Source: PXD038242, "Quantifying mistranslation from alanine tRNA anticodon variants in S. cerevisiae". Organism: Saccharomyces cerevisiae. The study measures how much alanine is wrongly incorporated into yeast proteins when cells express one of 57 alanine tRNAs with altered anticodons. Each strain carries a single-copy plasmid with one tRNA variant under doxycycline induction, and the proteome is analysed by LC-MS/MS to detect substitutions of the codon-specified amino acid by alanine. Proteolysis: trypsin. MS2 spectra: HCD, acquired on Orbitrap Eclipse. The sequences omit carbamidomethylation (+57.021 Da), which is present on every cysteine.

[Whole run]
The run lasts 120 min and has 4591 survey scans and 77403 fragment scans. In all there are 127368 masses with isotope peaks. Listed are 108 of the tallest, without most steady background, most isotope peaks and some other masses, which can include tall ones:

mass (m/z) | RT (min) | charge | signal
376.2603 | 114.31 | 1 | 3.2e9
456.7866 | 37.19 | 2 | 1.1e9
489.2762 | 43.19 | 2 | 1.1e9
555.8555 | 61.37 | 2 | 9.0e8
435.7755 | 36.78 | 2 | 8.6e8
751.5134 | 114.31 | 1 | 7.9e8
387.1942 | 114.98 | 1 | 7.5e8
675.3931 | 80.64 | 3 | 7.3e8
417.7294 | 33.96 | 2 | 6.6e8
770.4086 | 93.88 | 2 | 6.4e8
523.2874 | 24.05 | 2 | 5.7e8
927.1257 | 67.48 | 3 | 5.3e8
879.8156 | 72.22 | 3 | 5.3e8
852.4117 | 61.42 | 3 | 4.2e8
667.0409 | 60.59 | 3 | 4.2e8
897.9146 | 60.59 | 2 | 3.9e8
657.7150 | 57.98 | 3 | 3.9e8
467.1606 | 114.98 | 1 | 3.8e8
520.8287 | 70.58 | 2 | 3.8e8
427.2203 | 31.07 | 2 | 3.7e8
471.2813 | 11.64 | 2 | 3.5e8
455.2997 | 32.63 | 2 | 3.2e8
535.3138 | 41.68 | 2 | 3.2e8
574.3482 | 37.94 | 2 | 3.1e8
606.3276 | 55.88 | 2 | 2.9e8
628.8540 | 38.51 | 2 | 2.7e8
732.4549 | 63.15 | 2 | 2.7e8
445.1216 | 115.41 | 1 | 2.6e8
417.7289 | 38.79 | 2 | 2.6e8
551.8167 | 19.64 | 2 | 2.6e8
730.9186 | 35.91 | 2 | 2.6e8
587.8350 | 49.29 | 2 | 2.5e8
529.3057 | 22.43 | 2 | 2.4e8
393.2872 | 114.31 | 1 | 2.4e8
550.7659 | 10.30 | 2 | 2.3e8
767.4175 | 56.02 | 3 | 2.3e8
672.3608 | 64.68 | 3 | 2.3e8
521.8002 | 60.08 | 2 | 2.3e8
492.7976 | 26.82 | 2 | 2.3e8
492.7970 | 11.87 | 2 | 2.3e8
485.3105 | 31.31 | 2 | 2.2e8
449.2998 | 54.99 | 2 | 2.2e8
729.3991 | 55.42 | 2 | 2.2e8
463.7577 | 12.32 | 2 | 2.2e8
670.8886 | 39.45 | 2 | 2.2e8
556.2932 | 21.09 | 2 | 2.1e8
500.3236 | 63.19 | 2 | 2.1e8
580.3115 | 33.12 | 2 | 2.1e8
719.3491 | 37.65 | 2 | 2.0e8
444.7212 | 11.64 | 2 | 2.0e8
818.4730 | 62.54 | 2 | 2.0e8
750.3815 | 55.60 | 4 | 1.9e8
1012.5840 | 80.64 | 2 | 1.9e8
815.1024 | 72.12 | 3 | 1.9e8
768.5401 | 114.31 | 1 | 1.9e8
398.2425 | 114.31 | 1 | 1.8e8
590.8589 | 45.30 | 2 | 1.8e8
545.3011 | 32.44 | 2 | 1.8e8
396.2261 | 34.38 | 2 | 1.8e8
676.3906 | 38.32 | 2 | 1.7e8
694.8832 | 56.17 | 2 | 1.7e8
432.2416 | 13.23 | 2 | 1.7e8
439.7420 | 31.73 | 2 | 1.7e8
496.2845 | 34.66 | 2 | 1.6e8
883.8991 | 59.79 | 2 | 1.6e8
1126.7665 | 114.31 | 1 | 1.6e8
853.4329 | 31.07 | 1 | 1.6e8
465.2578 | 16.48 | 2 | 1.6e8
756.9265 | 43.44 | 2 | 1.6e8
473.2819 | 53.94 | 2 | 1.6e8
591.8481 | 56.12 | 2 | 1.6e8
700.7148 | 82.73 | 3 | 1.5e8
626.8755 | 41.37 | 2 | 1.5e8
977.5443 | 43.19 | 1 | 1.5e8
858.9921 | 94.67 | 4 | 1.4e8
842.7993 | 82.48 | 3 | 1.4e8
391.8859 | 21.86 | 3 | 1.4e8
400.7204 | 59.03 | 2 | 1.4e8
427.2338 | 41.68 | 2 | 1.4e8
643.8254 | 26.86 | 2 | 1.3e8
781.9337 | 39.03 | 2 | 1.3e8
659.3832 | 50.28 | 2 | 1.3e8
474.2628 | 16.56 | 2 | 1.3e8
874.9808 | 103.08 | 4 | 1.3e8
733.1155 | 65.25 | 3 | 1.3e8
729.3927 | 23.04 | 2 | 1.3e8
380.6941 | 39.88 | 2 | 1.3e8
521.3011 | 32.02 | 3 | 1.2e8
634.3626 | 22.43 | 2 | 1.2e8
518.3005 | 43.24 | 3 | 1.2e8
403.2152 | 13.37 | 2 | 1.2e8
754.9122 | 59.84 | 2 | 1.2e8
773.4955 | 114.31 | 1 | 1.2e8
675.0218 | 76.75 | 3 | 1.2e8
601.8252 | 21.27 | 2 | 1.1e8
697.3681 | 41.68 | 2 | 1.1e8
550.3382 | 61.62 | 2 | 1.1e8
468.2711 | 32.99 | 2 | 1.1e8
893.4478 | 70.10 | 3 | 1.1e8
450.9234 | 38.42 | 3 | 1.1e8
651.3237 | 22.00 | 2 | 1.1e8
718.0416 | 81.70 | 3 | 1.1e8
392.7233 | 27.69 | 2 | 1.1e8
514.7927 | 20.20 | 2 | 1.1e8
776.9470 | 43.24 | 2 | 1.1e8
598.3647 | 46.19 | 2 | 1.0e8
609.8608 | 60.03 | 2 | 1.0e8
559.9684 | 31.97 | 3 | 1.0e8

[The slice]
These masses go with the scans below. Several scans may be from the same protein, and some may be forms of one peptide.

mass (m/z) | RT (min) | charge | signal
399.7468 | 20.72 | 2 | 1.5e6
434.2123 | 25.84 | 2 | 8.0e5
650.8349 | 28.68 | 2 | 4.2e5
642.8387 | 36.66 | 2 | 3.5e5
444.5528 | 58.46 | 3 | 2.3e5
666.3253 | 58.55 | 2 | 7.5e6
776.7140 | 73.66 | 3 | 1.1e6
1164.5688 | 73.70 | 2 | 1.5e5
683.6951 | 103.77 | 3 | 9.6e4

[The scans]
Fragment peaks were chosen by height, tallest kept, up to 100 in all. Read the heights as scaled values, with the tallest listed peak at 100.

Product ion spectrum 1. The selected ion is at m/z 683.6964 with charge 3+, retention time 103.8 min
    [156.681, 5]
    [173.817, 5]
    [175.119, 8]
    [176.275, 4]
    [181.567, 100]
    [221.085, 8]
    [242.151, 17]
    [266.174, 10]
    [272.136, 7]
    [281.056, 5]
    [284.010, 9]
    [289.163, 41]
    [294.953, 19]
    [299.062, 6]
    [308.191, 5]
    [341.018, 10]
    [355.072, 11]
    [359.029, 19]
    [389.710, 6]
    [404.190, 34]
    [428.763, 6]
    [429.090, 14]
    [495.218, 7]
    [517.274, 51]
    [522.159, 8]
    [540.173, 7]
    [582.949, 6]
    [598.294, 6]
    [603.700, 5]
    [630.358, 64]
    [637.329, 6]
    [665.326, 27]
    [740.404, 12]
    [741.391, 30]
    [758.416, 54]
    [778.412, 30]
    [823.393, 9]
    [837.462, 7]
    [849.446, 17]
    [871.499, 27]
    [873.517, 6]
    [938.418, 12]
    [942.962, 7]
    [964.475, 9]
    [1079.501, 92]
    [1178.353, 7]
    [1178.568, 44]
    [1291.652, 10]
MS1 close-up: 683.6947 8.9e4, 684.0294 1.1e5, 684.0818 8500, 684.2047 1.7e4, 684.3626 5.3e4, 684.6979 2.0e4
Top candidate: (+42.01)-VDTHK(+42.01)LADDVLQLLDNR [0.99]
What each peak is: 175.119: y1, 242.151: internal LQ, 272.136: y2-NH3, 289.163: y2, 389.710: b6++, 404.190: y3, 495.218: b4, 517.274: y4, 630.358: y5, 637.329: b11-H2O++, 665.326: b5, 740.404: y6-H2O, 741.391: y6-NH3, 758.416: y6, 778.412: b6, 849.446: b7, 871.499: y7, 964.475: b8, 1079.501: b9, 1178.568: b10, 1291.652: b11

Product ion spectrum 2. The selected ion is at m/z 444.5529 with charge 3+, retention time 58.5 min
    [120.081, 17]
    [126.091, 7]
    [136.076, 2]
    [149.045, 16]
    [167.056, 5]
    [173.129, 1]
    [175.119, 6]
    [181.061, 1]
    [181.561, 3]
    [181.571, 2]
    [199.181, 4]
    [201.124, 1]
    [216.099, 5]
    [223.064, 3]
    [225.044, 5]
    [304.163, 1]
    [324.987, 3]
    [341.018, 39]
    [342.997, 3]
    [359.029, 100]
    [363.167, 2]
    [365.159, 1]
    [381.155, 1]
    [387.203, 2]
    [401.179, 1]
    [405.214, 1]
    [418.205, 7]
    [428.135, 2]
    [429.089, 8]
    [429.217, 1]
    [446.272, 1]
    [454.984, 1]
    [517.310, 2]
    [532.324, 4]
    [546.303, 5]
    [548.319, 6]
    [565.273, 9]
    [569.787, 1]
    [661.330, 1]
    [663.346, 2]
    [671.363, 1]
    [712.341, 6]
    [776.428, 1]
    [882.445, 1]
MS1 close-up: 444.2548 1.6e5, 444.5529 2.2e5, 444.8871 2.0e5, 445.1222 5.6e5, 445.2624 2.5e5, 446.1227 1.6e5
Top candidate: SQFSK(+42.01)FFNER [0.99]
What each peak is: 120.081: imm. F, 126.091: imm. K(ac)-NH3, 175.119: y1, 216.099: b2, 304.163: y2, 363.167: b3, 401.179: y3-NH3, 418.205: y3, 565.273: y4, 712.341: y5, 882.445: y6

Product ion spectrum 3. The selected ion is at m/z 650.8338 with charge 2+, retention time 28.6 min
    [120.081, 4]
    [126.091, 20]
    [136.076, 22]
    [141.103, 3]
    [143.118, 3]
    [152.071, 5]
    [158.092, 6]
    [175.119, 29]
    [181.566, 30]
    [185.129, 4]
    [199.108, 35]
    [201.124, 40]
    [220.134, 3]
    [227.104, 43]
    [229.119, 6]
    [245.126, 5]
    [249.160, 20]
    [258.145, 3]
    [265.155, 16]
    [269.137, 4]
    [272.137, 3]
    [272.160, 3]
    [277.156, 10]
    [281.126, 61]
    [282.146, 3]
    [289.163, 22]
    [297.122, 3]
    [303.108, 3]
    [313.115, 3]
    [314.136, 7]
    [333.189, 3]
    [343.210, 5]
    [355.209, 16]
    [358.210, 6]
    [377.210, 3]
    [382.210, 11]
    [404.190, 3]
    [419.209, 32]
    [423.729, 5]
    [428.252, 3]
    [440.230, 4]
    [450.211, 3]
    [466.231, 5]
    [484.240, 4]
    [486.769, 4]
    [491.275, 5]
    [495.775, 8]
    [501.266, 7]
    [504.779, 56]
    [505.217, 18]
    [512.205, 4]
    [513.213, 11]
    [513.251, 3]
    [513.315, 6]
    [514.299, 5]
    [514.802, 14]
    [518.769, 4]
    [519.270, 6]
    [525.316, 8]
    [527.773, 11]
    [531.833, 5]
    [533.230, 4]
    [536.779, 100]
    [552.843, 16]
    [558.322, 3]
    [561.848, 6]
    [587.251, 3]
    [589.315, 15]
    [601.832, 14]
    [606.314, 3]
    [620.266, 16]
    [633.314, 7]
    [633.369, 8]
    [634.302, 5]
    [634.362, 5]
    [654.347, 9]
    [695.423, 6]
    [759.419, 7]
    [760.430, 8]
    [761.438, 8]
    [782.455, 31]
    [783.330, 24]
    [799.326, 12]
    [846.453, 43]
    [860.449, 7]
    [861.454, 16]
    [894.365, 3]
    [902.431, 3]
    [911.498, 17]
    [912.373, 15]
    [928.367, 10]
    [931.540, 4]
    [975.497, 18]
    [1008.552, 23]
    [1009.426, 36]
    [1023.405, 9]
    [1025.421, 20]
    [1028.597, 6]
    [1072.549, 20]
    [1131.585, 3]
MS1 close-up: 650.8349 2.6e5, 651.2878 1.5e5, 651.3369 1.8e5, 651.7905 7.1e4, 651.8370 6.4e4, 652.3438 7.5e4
Top candidate: DLPESK(+42.01)K(+42.01)PM(+15.99)R [0.90]
What each peak is: 126.091: imm. K(ac)-NH3, 143.118: imm. K(ac), 158.092: y1-NH3, 175.119: y1, 201.124: a2, 229.119: b2, 314.136: internal PES, 355.209: y3-CH4SO, 419.209: y3, 423.729: y6++, 428.252: internal SK(+42.01)K(+42.01), 484.240: internal PESK(+42.01), 504.779: y8-CH4SO++, 525.316: y4-CH4SO, 527.773: y8-H2O++, 536.779: y8++, 589.315: y4, 654.347: internal PESK(+42.01)K(+42.01), 695.423: y5-CH4SO, 759.419: y5, 782.455: y6-CH4SO, 846.453: y6, 911.498: y7-CH4SO, 975.497: y7, 1008.552: y8-CH4SO, 1072.549: y8

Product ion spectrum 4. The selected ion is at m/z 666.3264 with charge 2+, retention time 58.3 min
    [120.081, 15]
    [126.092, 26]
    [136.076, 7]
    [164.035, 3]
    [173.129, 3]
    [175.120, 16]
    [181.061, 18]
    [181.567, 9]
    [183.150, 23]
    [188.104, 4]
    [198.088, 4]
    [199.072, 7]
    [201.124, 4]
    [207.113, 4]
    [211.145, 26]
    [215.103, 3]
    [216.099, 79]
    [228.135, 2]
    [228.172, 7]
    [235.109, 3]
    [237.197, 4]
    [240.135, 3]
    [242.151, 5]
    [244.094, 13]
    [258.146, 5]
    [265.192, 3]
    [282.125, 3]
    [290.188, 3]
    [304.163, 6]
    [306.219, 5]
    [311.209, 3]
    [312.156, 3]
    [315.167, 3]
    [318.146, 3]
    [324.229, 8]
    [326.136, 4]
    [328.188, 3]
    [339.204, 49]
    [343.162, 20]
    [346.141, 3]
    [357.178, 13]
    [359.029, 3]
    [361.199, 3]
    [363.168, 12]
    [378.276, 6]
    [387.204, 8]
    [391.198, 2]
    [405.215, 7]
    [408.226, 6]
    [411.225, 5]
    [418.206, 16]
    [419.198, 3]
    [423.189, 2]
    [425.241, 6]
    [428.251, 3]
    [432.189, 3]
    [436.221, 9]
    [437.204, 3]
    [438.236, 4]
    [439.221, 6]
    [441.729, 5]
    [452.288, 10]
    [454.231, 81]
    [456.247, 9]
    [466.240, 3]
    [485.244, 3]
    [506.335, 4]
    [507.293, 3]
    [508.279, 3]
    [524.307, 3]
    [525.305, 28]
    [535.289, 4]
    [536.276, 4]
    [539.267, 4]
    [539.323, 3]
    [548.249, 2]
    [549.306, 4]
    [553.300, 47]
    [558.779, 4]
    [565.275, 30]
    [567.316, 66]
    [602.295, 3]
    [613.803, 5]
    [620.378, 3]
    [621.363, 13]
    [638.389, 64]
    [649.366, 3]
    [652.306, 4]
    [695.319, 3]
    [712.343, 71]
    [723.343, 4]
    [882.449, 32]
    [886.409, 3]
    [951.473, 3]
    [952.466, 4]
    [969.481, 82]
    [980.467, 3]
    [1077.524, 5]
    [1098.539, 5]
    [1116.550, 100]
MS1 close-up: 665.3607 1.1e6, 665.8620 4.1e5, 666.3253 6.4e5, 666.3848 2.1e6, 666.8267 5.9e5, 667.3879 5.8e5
Same neutral mass as scan 2, at another charge and at about the same time. Shared peaks include scan 2's b2, b3, y1, y2, y3, y4, y5 and y6.
Top candidate: SQFSK(+42.01)FFNER [0.99]
What each peak is: 120.081: imm. F, 126.092: imm. K(ac)-NH3, 175.120: y1, 188.104: a2, 198.088: b2-H2O, 199.072: b2-NH3, 207.113: internal FS-CO, 216.099: b2, 235.109: internal FS, 240.135: internal SK(+42.01)-H2O, 244.094: internal NE, 258.146: internal SK(+42.01), 304.163: y2, 346.141: b3-NH3, 363.168: b3, 387.204: internal FSK(+42.01)-H2O, 405.215: internal FSK(+42.01), 418.206: y3, 432.189: b4-H2O, 441.729: y6++, 485.244: y7++, 548.249: y4-NH3, 558.779: y8++, 565.275: y4, 602.295: b5-H2O, 613.803: y9-H2O++, 695.319: y5-NH3, 712.343: y5, 882.449: y6, 951.473: y7-H2O, 969.481: y7, 1098.539: y8-H2O, 1116.550: y8

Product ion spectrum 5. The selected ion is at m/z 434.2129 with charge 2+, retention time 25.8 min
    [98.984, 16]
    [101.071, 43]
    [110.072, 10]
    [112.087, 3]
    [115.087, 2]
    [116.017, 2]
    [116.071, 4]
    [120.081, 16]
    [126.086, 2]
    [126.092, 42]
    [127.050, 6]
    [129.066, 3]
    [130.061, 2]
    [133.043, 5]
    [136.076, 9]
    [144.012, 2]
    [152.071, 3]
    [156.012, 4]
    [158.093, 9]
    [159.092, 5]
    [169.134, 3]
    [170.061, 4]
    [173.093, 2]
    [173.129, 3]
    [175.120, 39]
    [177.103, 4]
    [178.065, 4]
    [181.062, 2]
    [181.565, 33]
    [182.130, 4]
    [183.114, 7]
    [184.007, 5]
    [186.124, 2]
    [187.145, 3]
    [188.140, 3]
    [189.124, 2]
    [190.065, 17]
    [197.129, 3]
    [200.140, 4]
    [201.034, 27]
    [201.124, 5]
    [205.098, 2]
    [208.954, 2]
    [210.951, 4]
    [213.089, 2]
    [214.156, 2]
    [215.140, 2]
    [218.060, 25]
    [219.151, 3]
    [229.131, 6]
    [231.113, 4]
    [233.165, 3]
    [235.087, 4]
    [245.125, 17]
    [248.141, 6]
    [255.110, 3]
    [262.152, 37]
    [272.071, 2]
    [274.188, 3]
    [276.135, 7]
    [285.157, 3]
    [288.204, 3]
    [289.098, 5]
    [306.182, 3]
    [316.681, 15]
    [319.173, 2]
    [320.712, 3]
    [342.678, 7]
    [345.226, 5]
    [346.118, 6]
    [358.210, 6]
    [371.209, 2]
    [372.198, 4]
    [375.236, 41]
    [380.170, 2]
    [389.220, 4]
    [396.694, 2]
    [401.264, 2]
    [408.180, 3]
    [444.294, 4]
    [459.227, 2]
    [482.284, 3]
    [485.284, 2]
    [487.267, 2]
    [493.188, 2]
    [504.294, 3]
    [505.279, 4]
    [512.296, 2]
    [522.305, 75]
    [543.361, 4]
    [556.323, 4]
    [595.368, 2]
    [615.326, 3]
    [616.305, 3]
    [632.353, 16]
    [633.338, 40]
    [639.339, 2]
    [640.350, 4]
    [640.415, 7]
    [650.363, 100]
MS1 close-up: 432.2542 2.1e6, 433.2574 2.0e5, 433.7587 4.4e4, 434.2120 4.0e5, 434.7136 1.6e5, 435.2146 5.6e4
Top candidate: GCQFLSR [0.98]
What each peak is: 101.071: imm. Q, 112.087: imm. R-NH3, 120.081: imm. F, 133.043: imm. C(cam), 158.093: y1-NH3, 173.129: internal LS-CO, 175.120: y1, 183.114: internal LS-H2O, 190.065: a2, 201.124: internal LS, 218.060: b2, 245.125: y2-NH3, 248.141: internal QF-CO, 262.152: y2, 276.135: internal QF, 289.098: internal CQ, 316.681: y5-H2O++, 346.118: b3, 358.210: y3-NH3, 375.236: y3, 389.220: internal QFL, 396.694: y6-H2O++, 493.188: b4, 504.294: y4-H2O, 505.279: y4-NH3, 522.305: y4, 632.353: y5-H2O, 633.338: y5-NH3, 650.363: y5

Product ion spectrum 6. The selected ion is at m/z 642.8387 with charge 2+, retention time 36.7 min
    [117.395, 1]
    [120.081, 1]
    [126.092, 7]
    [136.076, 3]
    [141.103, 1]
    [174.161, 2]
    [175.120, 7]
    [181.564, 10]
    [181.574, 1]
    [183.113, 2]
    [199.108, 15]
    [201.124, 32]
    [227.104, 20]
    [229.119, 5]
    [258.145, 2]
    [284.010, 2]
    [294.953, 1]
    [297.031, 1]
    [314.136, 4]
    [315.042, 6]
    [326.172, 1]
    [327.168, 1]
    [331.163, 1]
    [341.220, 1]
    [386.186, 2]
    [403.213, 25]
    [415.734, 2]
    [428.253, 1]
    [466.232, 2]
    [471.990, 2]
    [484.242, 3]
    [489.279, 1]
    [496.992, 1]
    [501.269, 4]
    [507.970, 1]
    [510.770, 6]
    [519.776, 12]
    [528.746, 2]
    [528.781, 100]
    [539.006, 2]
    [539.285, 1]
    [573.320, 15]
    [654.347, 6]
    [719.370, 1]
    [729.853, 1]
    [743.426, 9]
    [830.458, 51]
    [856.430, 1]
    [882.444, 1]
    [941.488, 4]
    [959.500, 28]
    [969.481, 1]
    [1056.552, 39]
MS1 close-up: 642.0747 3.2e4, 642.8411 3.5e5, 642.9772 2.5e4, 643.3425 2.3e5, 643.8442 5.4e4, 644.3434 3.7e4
Relative to scan 3, the neutral mass is about 15.99 Da lighter. Recurring here: that scan's b2 and y1. Moved by the same mass, divided by the ion's charge: that scan's y3 to 403.213, y4 to 573.320, y5 to 743.426, y6 to 830.458, y6++ to 415.734.
Top candidate: DLPESK(+42.01)K(+42.01)PMR [0.90]
What each peak is: 126.092: imm. K(ac)-NH3, 175.120: y1, 199.108: internal PE-CO, 201.124: a2, 227.104: internal PE, 229.119: b2, 258.145: internal SK(+42.01), 314.136: internal PES, 326.172: b3, 341.220: internal K(+42.01)K(+42.01), 386.186: y3-NH3, 403.213: y3, 415.734: y6++, 428.253: internal SK(+42.01)K(+42.01), 484.242: internal PESK(+42.01), 519.776: y8-H2O++, 528.781: y8++, 573.320: y4, 654.347: internal PESK(+42.01)K(+42.01), 743.426: y5, 830.458: y6, 941.488: y7-H2O, 959.500: y7, 1056.552: y8

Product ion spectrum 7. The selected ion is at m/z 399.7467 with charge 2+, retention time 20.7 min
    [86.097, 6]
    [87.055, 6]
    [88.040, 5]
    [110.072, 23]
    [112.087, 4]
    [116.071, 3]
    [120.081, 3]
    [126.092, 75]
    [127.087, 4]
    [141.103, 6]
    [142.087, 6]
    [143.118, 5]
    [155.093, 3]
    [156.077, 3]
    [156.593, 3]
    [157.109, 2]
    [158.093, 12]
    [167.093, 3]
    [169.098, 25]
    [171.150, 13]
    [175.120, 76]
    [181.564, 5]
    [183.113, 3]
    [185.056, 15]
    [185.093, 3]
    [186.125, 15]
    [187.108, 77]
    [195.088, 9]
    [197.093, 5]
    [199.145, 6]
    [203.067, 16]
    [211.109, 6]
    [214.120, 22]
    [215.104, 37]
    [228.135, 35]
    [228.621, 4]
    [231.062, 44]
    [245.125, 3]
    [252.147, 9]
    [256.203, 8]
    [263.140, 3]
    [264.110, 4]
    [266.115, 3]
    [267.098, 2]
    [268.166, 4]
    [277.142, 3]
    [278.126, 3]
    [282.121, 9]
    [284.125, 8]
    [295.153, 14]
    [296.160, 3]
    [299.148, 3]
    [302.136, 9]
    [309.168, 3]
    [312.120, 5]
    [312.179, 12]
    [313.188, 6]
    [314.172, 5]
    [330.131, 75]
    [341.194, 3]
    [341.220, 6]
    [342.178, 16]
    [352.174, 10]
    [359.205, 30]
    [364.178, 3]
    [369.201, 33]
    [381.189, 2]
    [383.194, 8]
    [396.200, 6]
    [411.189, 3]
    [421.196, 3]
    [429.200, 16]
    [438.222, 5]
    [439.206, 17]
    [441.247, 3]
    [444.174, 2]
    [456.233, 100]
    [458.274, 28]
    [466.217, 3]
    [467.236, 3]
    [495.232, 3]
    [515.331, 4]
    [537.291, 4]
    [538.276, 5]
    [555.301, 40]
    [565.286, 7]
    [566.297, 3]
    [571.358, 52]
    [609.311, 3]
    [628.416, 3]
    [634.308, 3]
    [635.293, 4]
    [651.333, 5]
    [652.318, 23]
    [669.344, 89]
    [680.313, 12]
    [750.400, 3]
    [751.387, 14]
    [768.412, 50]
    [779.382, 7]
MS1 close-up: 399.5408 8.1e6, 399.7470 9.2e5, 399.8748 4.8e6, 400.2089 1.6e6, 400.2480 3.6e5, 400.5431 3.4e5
Top candidate: GK(+42.01)IVPSR [0.55]
What each peak is: 86.097: imm. L/I, 112.087: imm. R-NH3, 126.092: imm. K(ac)-NH3, 143.118: imm. K(ac), 157.109: y1-H2O, 158.093: y1-NH3, 175.120: y1, 211.109: b2-NH3, 228.135: b2, 245.125: y2-NH3, 341.194: y3-H2O, 341.220: b3, 342.178: y3-NH3, 359.205: y3, 441.247: y4-NH3, 458.274: y4, 571.358: y5
Probably co-isolated: VDDVVNVSGHR, charge 3, m/z 399.54; its peaks: 215.104: b2, 312.179: y2, 330.131: b3, 369.201: y3, 429.200: b4, 456.233: y4, 555.301: y5, 669.344: y6, 768.412: y7

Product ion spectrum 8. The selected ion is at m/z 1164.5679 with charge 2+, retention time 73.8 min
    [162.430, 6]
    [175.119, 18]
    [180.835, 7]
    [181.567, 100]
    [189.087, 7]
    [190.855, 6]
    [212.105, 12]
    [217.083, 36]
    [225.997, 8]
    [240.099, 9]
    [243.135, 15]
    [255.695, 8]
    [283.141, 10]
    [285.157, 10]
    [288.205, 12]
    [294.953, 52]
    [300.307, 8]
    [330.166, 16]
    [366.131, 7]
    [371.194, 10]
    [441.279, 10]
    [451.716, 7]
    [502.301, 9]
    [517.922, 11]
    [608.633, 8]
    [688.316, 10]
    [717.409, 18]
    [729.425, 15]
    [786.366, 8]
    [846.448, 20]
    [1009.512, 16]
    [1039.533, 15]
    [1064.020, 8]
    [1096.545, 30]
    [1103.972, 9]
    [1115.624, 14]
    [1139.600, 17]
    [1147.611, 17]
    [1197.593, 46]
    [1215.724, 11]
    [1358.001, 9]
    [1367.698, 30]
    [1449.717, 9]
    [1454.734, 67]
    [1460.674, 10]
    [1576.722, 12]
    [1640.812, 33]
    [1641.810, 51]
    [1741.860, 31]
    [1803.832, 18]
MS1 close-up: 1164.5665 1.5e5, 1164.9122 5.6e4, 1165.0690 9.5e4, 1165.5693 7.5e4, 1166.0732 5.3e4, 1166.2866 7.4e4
Top candidate: SELEQTWSK(+42.01)TSYEMQK(+42.01)LR [0.90]
What each peak is: 175.119: y1, 189.087: a2, 217.083: b2, 243.135: internal EL, 288.205: y2, 330.166: b3, 371.194: internal LEQ, 441.279: y3-NH3, 688.316: b6, 717.409: y5, 846.448: y6, 1009.512: y7, 1096.545: y8, 1197.593: y9, 1367.698: y10, 1454.734: y11, 1640.812: y12, 1641.810: y12 13C, 1741.860: y13

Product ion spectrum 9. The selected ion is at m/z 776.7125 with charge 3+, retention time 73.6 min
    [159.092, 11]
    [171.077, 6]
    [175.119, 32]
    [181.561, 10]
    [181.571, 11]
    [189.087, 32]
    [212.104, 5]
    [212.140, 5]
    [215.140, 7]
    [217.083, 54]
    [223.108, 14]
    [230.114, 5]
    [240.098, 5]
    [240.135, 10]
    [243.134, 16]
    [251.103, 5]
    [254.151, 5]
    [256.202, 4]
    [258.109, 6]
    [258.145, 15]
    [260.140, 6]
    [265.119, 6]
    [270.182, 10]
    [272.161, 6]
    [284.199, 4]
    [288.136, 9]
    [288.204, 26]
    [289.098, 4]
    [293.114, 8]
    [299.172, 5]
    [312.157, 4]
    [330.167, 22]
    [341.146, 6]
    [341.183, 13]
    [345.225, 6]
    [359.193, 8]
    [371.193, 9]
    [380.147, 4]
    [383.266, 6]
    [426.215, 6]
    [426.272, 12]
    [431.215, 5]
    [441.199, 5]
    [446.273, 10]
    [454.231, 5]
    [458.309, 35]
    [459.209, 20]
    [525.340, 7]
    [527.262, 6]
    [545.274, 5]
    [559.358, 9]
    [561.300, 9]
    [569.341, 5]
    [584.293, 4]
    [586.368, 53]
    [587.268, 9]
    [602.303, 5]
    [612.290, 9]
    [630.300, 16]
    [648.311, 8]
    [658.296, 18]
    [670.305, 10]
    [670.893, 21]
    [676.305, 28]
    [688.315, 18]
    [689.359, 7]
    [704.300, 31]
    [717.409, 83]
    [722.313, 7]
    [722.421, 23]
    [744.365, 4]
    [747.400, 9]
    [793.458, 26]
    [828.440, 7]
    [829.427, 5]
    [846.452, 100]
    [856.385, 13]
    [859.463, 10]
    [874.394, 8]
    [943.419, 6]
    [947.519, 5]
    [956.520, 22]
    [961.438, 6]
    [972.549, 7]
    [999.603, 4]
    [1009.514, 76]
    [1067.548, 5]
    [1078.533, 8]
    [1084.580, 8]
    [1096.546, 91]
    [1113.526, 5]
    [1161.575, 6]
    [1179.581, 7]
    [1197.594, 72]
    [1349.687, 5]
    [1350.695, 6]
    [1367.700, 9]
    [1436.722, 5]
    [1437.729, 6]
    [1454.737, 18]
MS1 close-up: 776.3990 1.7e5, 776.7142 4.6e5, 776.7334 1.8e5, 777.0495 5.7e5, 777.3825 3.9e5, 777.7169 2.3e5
Same neutral mass as scan 8, at another charge and at about the same time. Recurring here: that scan's y2, y5, y6, y7, y8, y9, y10 and y11.
Top candidate: SELEQTWSK(+42.01)TSYEMQK(+42.01)LR [0.90]
What each peak is: 159.092: imm. W, 175.119: y1, 189.087: a2, 212.104: internal QT-H2O, 215.140: internal EL-CO, 217.083: b2, 223.108: internal SY-CO, 230.114: internal QT, 240.098: internal EQ-H2O, 240.135: internal SK(+42.01)-H2O, 243.134: internal EL, 251.103: internal SY, 254.151: internal K(+42.01)T-H2O, 256.202: internal K(+42.01)L-CO, 258.109: internal EQ, 258.145: internal SK(+42.01), 260.140: internal TW-CO, 265.119: internal YE-CO, 272.161: internal K(+42.01)T, 284.199: internal K(+42.01)L, 288.136: internal TW, 288.204: y2, 293.114: internal YE, 299.172: internal QK(+42.01), 312.157: b3-H2O, 330.167: b3, 341.183: internal SK(+42.01)T-H2O, 359.193: internal SK(+42.01)T, 371.193: internal LEQ, 380.147: internal SYE, 431.215: a4, 441.199: b4-H2O, 458.309: y3, 459.209: b4, 545.274: internal TWSK(+42.01), 569.341: y4-NH3, 586.368: y4, 587.268: b5, 670.305: b6-H2O, 688.315: b6, 717.409: y5, 828.440: y6-H2O, 829.427: y6-NH3, 846.452: y6, 856.385: b7-H2O, 874.394: b7, 943.419: b8-H2O, 1009.514: y7, 1078.533: y8-H2O, 1096.546: y8, 1113.526: b9-H2O, 1179.581: y9-H2O, 1197.594: y9, 1349.687: y10-H2O, 1350.695: y10-H2O 13C, 1367.700: y10, 1436.722: y11-H2O, 1437.729: y11-H2O 13C, 1454.737: y11

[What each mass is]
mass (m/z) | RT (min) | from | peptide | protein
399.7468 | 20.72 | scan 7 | GK(+42.01)IVPSR (uncertain) | HAM1, if the peptide is right
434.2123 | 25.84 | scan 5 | GCQFLSR | ADE6
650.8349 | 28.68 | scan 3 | DLPESK(+42.01)K(+42.01)PM(+15.99)R | ALE1
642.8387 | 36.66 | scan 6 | DLPESK(+42.01)K(+42.01)PMR | ALE1
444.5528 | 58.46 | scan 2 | SQFSK(+42.01)FFNER | ADE6
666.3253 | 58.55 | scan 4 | SQFSK(+42.01)FFNER | ADE6
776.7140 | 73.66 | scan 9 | SELEQTWSK(+42.01)TSYEMQK(+42.01)LR | ADE6
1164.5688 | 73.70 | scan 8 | SELEQTWSK(+42.01)TSYEMQK(+42.01)LR | ADE6
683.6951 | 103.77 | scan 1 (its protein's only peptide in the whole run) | (+42.01)-VDTHK(+42.01)LADDVLQLLDNR | YFH7 (rests on one peptide)

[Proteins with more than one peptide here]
- Scans 2, 4, 5, 8 and 9: 3 peptides of Phosphoribosylformylglycinamidine synthase (ADE6, P38972). These scans cover residues 1030-1047, 1169-1178 and 1189-1195 of its 1358 residues.